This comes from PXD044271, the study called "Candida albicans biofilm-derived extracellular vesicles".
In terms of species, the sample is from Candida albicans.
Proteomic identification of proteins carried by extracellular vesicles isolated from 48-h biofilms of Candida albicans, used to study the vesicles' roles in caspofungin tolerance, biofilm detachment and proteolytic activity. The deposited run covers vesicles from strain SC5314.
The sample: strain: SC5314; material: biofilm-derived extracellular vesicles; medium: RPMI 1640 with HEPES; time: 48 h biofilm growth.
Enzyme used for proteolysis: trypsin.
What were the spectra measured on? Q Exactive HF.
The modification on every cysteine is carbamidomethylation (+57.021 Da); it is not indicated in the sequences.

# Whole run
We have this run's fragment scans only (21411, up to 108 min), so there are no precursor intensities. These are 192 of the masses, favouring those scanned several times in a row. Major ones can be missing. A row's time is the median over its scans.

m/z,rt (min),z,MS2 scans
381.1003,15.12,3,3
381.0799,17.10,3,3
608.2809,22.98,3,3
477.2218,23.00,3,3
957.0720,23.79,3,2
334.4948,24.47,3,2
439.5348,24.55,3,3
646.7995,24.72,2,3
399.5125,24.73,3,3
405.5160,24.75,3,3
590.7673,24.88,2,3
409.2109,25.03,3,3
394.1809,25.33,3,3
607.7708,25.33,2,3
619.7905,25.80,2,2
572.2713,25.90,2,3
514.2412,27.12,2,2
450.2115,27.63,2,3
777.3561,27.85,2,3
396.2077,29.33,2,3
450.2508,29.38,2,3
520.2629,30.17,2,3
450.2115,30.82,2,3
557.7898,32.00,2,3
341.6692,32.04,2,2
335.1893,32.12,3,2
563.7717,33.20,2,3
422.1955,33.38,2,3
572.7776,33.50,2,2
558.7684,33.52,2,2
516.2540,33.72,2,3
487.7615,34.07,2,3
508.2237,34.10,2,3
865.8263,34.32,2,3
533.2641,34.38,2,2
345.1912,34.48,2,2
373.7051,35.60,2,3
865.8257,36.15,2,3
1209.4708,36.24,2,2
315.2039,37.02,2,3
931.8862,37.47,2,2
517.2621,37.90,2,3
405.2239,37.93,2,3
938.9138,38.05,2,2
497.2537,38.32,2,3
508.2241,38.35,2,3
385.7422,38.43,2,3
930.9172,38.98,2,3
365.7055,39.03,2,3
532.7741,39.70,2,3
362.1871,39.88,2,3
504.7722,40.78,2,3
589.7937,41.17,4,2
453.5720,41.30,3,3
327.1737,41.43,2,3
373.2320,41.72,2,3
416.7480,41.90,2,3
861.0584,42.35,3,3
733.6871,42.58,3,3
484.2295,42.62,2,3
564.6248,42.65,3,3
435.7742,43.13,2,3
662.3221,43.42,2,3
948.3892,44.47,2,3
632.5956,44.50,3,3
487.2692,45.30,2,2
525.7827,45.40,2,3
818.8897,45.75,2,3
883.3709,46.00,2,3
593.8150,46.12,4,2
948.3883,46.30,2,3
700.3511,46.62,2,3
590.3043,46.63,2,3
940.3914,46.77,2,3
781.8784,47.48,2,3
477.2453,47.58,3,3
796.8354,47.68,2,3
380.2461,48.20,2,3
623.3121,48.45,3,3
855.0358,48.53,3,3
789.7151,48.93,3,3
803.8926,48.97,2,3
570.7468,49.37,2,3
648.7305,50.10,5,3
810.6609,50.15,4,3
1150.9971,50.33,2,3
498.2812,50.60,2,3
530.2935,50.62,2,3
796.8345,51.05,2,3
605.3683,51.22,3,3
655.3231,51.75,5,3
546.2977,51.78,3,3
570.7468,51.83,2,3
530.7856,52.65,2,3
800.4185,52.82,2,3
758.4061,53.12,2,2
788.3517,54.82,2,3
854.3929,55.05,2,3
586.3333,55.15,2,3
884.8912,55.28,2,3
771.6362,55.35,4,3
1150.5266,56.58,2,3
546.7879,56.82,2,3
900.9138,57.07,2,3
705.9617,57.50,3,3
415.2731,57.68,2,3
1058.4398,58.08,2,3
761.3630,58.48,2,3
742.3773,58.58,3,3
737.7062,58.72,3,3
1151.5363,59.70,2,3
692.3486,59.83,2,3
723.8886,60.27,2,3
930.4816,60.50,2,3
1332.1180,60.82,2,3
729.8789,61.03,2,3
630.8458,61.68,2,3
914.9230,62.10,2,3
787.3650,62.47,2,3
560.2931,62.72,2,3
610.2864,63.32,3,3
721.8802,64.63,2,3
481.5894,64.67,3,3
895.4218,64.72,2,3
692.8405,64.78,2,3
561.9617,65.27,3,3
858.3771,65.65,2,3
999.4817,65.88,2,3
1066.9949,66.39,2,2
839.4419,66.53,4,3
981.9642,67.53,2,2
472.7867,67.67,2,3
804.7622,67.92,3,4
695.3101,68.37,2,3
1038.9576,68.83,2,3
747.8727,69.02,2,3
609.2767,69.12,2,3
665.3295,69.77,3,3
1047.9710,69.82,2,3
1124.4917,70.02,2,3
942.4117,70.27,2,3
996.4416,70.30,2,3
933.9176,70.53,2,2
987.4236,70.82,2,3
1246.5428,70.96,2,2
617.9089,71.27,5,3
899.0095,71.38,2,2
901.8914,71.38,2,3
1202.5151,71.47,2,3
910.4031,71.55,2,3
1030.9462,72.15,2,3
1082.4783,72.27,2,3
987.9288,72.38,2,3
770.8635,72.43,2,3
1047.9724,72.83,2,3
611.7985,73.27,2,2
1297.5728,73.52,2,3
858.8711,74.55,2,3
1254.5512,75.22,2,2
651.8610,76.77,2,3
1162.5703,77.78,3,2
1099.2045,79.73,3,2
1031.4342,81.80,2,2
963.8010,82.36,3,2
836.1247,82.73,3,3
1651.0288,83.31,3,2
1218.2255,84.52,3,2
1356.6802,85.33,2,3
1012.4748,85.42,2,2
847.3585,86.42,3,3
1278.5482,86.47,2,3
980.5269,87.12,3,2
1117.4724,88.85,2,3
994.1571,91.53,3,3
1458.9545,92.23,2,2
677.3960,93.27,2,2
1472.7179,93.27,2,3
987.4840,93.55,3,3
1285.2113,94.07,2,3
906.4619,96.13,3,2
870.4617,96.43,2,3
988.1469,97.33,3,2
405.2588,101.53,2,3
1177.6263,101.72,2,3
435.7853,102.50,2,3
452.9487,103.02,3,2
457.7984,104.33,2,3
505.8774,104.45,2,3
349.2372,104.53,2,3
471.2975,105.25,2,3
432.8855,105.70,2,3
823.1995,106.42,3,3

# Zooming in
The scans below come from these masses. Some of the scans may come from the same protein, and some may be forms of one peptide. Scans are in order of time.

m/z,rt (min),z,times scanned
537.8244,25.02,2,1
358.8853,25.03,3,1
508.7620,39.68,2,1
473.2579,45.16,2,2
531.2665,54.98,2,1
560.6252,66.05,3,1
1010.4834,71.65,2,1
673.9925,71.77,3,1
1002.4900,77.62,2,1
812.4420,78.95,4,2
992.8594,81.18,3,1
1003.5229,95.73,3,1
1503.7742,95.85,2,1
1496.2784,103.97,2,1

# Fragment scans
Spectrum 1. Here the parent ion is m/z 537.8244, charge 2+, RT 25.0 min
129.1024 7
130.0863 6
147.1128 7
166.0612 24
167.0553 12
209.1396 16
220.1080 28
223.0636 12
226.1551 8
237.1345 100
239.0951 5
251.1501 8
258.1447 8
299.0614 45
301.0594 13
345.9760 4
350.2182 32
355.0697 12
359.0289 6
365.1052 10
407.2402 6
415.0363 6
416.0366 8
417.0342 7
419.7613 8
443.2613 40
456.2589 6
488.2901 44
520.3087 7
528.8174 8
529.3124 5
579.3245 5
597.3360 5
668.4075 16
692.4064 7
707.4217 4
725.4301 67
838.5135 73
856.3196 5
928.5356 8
Shortlist:
- VHLGPKPAQK [firm, 99%]
What each peak is: y1-H2O 129.1024, y1-NH3 130.0863, y1 147.1128, a2 209.1396, int PK 226.1551, b2 237.1345, int HL 251.1501, y2-NH3 258.1447, b3 350.2182, b4 407.2402, y8++ 419.7613, y4 443.2613, b9-NH3++ 456.2589, y9++ 488.2901, precursor-H2O++ 528.8174, precursor-NH3++ 529.3124, y6 668.4075, y7 725.4301, y8 838.5135, b9 928.5356

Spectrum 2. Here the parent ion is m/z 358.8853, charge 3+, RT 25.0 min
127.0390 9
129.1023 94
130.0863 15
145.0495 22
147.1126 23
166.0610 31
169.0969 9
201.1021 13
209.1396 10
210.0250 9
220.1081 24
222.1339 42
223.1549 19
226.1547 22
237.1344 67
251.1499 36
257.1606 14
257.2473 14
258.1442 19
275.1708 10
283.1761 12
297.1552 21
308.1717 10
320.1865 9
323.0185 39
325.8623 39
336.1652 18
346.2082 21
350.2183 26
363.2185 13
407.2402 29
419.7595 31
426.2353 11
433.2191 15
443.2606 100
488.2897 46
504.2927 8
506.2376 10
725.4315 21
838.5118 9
Same neutral mass as scan 1, at another charge and at about the same time. Recurring here: scan 1's b3, b4, y1, y4, y7, y8, y8++ and y9++.
Shortlist:
- VHLGPKPAQK [firm, 99%]
What each peak is: y1-H2O 129.1023, y1-NH3 130.0863, y1 147.1126, int PA 169.0969, a2 209.1396, y4++ 222.1339, int HL-CO 223.1549, int PK 226.1547, b2 237.1344, int HL 251.1499, y2-H2O 257.1606, y2-NH3 258.1442, y2 275.1708, int GPK 283.1761, int PAQ 297.1552, int HLG 308.1717, y9+++ 325.8623, y3 346.2082, b3 350.2183, y7++ 363.2185, b4 407.2402, y8++ 419.7595, y4-NH3 426.2353, y4 443.2606, y9++ 488.2897, b5 504.2927, y7 725.4315, y8 838.5118

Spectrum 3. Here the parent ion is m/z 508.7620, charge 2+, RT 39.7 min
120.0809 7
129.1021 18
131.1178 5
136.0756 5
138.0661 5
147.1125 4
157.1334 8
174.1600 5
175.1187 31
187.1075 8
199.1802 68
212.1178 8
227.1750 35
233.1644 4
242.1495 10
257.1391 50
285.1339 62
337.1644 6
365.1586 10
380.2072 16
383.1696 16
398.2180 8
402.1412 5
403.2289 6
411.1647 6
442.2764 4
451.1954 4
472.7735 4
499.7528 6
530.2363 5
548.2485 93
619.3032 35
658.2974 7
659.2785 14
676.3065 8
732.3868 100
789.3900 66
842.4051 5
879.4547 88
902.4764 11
Shortlist:
- HFISELDR [firm, 99%]
What each peak is: F immonium 120.0809, y1 175.1187, a2 257.1391, b2 285.1339, b3-H2O 380.2072, b3 398.2180, y3 403.2289, precursor-H2O++ 499.7528, y5 619.3032, y6 732.3868, b7 842.4051, y7 879.4547

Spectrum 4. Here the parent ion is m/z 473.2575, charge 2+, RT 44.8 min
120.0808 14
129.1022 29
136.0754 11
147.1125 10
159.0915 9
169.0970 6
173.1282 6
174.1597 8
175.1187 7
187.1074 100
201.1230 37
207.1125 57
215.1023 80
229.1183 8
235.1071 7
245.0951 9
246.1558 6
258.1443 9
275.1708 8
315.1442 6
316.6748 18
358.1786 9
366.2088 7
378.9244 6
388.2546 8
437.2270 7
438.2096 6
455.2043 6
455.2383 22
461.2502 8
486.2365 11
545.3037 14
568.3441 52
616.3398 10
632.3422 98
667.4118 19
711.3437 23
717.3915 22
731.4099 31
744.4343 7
Shortlist:
- DVVPM[Oxidation]LQK [firm, 98%]
What each peak is: y1-H2O 129.1022, y1 147.1125, a2 187.1074, b2 215.1023, int PM[Oxidation] 245.0951, y2-NH3 258.1443, y2 275.1708, y5++ 316.6748, int PM[Oxidation]L 358.1786, y6++ 366.2088, y3 388.2546, int PM[Oxidation]LQ 486.2365, y5-CH4SO 568.3441, y5 632.3422, y6-CH4SO 667.4118, y6 731.4099

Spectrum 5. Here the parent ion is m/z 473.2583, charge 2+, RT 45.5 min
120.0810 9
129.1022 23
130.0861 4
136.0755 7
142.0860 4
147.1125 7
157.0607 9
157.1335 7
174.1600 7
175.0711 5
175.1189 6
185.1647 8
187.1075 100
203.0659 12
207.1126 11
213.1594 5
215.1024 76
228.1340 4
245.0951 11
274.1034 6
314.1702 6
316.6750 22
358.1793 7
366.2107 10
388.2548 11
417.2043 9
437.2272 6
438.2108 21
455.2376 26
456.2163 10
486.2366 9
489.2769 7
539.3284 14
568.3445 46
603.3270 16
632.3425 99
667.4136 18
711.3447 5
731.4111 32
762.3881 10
The same precursor as scan 4. Recurring here: scan 4's b2, y1, y3, y5, y5++, y6 and y6++.
Shortlist:
- DVVPM[Oxidation]LQK [good, 90%]
What each peak is: y1-H2O 129.1022, y1-NH3 130.0861, y1 147.1125, a2 187.1075, b2 215.1024, int PM[Oxidation] 245.0951, b3 314.1702, y5++ 316.6750, int PM[Oxidation]L 358.1793, y6++ 366.2107, y3 388.2548, int PM[Oxidation]LQ 486.2366, y5-CH4SO 568.3445, y5 632.3425, y6-CH4SO 667.4136, y6 731.4111

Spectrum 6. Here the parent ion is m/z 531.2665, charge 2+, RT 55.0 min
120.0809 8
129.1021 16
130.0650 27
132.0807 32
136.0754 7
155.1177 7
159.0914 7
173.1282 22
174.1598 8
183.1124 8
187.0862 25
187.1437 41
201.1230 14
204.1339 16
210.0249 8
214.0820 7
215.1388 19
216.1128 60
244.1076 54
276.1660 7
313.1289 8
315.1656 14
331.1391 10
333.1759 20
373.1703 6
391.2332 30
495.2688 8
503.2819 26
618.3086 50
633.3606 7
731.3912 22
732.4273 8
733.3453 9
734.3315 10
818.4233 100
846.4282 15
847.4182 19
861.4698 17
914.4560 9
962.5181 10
Shortlist:
- GWSIDGIEGK [firm, 99%]
What each peak is: y1-H2O 129.1021, W immonium 159.0914, int SI-CO 173.1282, int SI-H2O 183.1124, int SI 201.1230, y2 204.1339, a2 216.1128, b2 244.1076, b3-H2O 313.1289, y3-H2O 315.1656, b3 331.1391, y3 333.1759, int SIDG 373.1703, y5 503.2819, y6 618.3086, y7 731.3912, y8 818.4233

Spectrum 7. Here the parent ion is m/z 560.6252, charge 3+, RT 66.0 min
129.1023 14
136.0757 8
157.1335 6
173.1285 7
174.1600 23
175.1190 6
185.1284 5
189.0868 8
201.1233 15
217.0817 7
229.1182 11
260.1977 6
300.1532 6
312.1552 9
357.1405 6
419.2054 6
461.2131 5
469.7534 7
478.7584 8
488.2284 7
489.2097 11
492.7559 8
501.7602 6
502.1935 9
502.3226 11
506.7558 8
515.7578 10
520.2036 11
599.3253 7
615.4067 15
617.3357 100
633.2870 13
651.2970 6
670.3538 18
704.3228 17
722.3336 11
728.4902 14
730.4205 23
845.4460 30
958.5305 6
Shortlist:
- ETGSYLAIDLGGTNLR [good, 90%]
What each peak is: Y immonium 136.0757, int LA-CO 157.1335, y1 175.1190, int LA 185.1284, int ID-CO 201.1233, int ID 229.1182, int AID 300.1532, b4-H2O 357.1405, b5-H2O 520.2036, y6-H2O 599.3253, y6 617.3357, b6-H2O 633.2870, b6 651.2970, b7-H2O 704.3228, b7 722.3336, y7 730.4205, y8 845.4460, y9 958.5305

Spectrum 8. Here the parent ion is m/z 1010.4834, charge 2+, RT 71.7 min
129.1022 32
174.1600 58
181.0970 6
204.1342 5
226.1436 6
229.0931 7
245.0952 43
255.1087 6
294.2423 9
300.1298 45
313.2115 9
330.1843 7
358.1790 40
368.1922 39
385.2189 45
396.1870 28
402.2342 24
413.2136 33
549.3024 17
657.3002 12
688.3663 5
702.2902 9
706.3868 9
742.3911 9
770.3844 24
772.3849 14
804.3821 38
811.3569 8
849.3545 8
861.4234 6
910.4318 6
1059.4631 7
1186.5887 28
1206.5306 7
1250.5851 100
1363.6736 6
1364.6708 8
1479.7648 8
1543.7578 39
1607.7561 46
Shortlist:
- AGGNIPM[Oxidation]IPGWVM[Oxidation]DFPTGK [firm, 99%]
What each peak is: y1-H2O 129.1022, y2 204.1342, int GGN 229.0931, int PM[Oxidation] 245.0952, b4 300.1298, int IPM[Oxidation] 358.1790, a5 385.2189, b5-NH3 396.1870, y4 402.2342, b5 413.2136, y5 549.3024, b7 657.3002, int PGWVM[Oxidation]D 702.2902, b8-CH4SO 706.3868, a8 742.3911, b8 770.3844, y14-CH4SO++ 772.3849, y14++ 804.3821, y7 811.3569, y8 910.4318, y11-CH4SO 1186.5887, y11 1250.5851, y12 1363.6736, y12 iso1 1364.6708, y14-CH4SO 1543.7578, y14 1607.7561

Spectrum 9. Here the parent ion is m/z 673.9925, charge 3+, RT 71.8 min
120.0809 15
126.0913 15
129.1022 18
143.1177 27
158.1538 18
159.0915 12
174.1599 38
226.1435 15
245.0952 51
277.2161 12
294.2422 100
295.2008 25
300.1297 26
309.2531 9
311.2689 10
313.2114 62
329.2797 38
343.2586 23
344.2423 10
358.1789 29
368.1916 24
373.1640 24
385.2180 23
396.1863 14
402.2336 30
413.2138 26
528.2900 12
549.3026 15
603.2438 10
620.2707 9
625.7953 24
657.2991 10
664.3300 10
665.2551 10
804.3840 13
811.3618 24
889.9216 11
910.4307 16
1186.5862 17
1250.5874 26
Same neutral mass as scan 8, at another charge and at about the same time. The peaks in common include that scan's b5, b7, y4, y5, y7, y8, y11 and y14++.
Shortlist:
- AGGNIPM[Oxidation]IPGWVM[Oxidation]DFPTGK [firm, 99%]
What each peak is: F immonium 120.0809, y1-H2O 129.1022, W immonium 159.0915, b4 300.1297, int IPM[Oxidation] 358.1789, a5 385.2180, b5-NH3 396.1863, y4 402.2336, b5 413.2138, y5 549.3026, y11++ 625.7953, b7 657.2991, y6 664.3300, y14++ 804.3840, y7 811.3618, y8 910.4307, y11-CH4SO 1186.5862, y11 1250.5874

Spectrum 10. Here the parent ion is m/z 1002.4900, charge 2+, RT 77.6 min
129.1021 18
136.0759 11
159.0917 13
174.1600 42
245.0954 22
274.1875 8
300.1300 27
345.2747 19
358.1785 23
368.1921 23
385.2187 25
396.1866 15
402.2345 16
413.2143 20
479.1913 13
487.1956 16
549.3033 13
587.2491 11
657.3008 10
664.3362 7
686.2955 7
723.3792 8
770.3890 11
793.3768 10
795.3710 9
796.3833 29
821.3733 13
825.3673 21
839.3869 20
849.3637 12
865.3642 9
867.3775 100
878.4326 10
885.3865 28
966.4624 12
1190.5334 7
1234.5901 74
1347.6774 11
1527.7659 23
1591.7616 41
Against scan 8, the neutral mass is about 15.99 Da lighter. The peaks in common include that scan's b4, b5, b7, b8, y4 and y5. Shifted by that mass, divided by the ion's charge: that scan's y7 to 795.3710, y11 to 1234.5901, y12 to 1347.6774, y14 to 1591.7616, y14++ to 796.3833.
Shortlist:
- AGGNIPM[Oxidation]IPGWVMDFPTGK [good, 90%]
What each peak is: y1-H2O 129.1021, W immonium 159.0917, b4 300.1300, int IPM[Oxidation] 358.1785, a5 385.2187, b5-NH3 396.1866, y4 402.2345, b5 413.2143, y5 549.3033, b7 657.3008, y6 664.3362, int PGWVMD 686.2955, b8 770.3890, y7 795.3710, y14++ 796.3833, y11 1234.5901, y12 1347.6774, y14-CH4SO 1527.7659, y14 1591.7616

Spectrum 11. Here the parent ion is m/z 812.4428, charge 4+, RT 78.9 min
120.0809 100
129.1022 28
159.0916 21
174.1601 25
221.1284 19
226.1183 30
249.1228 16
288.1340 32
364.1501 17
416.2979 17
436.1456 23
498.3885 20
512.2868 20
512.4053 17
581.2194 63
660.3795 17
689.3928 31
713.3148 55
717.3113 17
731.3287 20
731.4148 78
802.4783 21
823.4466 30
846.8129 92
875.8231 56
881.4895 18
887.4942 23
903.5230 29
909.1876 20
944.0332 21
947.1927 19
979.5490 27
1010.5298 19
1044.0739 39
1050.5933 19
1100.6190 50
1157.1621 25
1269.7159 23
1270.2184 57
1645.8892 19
Shortlist:
- GTFTDVSPQLLEALKPIQEQFTISADKLR with an M+1 precursor [firm, 99%]
What each peak is: F immonium 120.0809, int TF-CO 221.1284, int PQ 226.1183, int TF 249.1228, b3-H2O 288.1340, int FTD 364.1501, y3 416.2979, y6 689.3928, y7 802.4783, y14++ 823.4466, y22+++ 846.8129, y23+++ 875.8231, y15++ 887.4942, y8 903.5230, y16++ 944.0332, y25+++ 947.1927, y17++ 979.5490, y18++ 1044.0739, y9 1050.5933, y19++ 1100.6190, y20++ 1157.1621, y22++ 1269.7159, y22++ iso1 1270.2184, y14 1645.8892

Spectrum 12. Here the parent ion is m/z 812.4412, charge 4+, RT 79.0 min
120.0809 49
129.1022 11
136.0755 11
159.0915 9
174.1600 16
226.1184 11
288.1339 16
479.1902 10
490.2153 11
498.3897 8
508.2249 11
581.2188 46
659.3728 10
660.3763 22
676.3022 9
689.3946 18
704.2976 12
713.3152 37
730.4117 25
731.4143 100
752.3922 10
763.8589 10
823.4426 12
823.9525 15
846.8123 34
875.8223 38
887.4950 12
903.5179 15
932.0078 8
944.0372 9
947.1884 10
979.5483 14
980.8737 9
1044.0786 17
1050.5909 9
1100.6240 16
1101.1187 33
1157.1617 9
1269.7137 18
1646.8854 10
Shortlist:
- GTFTDVSPQLLEALKPIQEQFTISADKLR with an M+1 precursor [firm, 99%]
What each peak is: F immonium 120.0809, int PQ 226.1184, b3-H2O 288.1339, y6 689.3946, y14++ 823.4426, y22+++ 846.8123, y23+++ 875.8223, y15++ 887.4950, y8 903.5179, y16++ 944.0372, y25+++ 947.1884, y17++ 979.5483, y26+++ 980.8737, y18++ 1044.0786, y9 1050.5909, y19++ 1100.6240, y19++ iso1 1101.1187, y20++ 1157.1617, y22++ 1269.7137

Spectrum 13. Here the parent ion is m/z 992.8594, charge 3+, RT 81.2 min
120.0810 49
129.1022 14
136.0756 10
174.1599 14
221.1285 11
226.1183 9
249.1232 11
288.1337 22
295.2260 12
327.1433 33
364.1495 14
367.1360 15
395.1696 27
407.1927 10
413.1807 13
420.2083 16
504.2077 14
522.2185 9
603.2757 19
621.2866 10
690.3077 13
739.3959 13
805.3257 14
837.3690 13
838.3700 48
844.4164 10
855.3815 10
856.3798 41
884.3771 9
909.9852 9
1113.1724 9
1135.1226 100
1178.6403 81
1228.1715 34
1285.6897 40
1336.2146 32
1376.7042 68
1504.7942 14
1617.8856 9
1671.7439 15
Shortlist:
- GTFTDVSPQLLEALKPIQEQFTISADK [good, 90%]
What each peak is: F immonium 120.0810, y1-H2O 129.1022, int TF-CO 221.1285, int PQ 226.1183, int TF 249.1232, b3-H2O 288.1337, int FTD 364.1495, b4 407.1927, y4 420.2083, b5-H2O 504.2077, b5 522.2185, b6-H2O 603.2757, b6 621.2866, b7-H2O 690.3077, y20++ 1135.1226, y21++ 1178.6403, y22++ 1228.1715, y23++ 1285.6897, y24++ 1336.2146, y12 1376.7042, y13 1504.7942, y14 1617.8856

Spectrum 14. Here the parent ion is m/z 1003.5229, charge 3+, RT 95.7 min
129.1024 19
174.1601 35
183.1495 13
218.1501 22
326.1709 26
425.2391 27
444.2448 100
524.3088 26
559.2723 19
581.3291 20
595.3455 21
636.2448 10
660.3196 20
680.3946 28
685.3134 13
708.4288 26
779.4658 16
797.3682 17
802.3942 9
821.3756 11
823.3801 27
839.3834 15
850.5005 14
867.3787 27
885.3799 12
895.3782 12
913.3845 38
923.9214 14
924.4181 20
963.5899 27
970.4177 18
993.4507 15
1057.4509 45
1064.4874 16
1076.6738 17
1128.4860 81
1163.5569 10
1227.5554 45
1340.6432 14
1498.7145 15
Shortlist:
- VGVPIDVVALINDTTGTLVASM[Oxidation]YTDPEAK with an M+3 precursor [firm, 98%]
What each peak is: a2 129.1024, y2 218.1501, int PID 326.1709, int VPID 425.2391, y4 444.2448, int PIDVV 524.3088, y5 559.2723, b6 581.3291, int PIDVVA 595.3455, y6 660.3196, b7 680.3946, b8 779.4658, y7 823.3801, b9 850.5005, b10 963.5899, y8 970.4177, y9-CH4SO 993.4507, y9 1057.4509, y10-CH4SO 1064.4874, b11 1076.6738, y10 1128.4860, y11-CH4SO 1163.5569, y11 1227.5554, y12 1340.6432, y14 1498.7145

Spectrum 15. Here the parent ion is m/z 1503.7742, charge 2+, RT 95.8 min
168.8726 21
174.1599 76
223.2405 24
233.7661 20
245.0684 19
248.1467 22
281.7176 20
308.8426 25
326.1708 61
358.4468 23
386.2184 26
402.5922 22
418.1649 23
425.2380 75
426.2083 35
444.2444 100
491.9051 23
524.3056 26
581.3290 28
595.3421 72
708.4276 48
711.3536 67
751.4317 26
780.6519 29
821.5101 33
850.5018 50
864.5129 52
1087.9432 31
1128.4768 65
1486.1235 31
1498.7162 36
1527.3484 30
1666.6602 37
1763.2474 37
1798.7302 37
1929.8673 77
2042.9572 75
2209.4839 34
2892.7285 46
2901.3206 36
Shortlist:
- VGVPIDVVALINDTTGTLVASM[Oxidation]YTDPEAK with an M+1 precursor [good, 90%]
What each peak is: int PID 326.1708, int VPID 425.2380, y4 444.2444, int PIDVV 524.3056, b6 581.3290, int PIDVVA 595.3421, b9 850.5018, y10 1128.4768, y14 1498.7162, y18 1929.8673, y19 2042.9572

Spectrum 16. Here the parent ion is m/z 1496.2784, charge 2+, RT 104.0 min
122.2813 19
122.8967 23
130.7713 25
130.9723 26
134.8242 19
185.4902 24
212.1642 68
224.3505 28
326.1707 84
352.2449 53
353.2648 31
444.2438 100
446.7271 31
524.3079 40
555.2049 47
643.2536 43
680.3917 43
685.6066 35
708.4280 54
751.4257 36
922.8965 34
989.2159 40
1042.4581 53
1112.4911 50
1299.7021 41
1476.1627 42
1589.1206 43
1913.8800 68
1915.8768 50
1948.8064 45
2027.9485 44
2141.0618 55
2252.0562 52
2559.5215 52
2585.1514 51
Shortlist:
- VGVPIDVVALINDTTGTLVASMYTDPEAK with an M+2 precursor [tentative, 60%]
What each peak is: y4 444.2438, b7 680.3917, y10 1112.4911, y18 1913.8800

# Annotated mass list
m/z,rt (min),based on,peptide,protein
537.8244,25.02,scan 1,VHLGPKPAQK,HXK2
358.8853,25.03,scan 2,VHLGPKPAQK,HXK2
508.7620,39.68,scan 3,HFISELDR,HXK2
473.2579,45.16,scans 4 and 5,DVVPM[Oxidation]LQK,HXK2
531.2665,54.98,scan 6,GWSIDGIEGK,HXK2
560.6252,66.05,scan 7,ETGSYLAIDLGGTNLR,HXK2
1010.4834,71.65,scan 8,AGGNIPM[Oxidation]IPGWVM[Oxidation]DFPTGK,HXK2
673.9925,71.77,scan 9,AGGNIPM[Oxidation]IPGWVM[Oxidation]DFPTGK,HXK2
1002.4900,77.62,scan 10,AGGNIPM[Oxidation]IPGWVMDFPTGK,HXK2
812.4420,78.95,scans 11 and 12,GTFTDVSPQLLEALKPIQEQFTISADKLR with an M+1 precursor,HXK2
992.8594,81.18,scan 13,GTFTDVSPQLLEALKPIQEQFTISADK,HXK2
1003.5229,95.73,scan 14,VGVPIDVVALINDTTGTLVASM[Oxidation]YTDPEAK with an M+3 precursor,HXK2
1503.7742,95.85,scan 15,VGVPIDVVALINDTTGTLVASM[Oxidation]YTDPEAK with an M+1 precursor,HXK2
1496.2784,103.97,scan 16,VGVPIDVVALINDTTGTLVASMYTDPEAK with an M+2 precursor (uncertain),"HXK2, if the peptide is right"

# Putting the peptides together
- Scans 1, 2, 3, 4, 5, 6, 7, 8, 9, 10, 11, 12, 13, 14 and 15: 9 peptides of Hexokinase-2 (HXK2, P83776). These scans cover residues 2-11, 14-42, 47-54, 59-93, 176-193 and 198-226 of its 484 residues. Scan 16 may belong here too.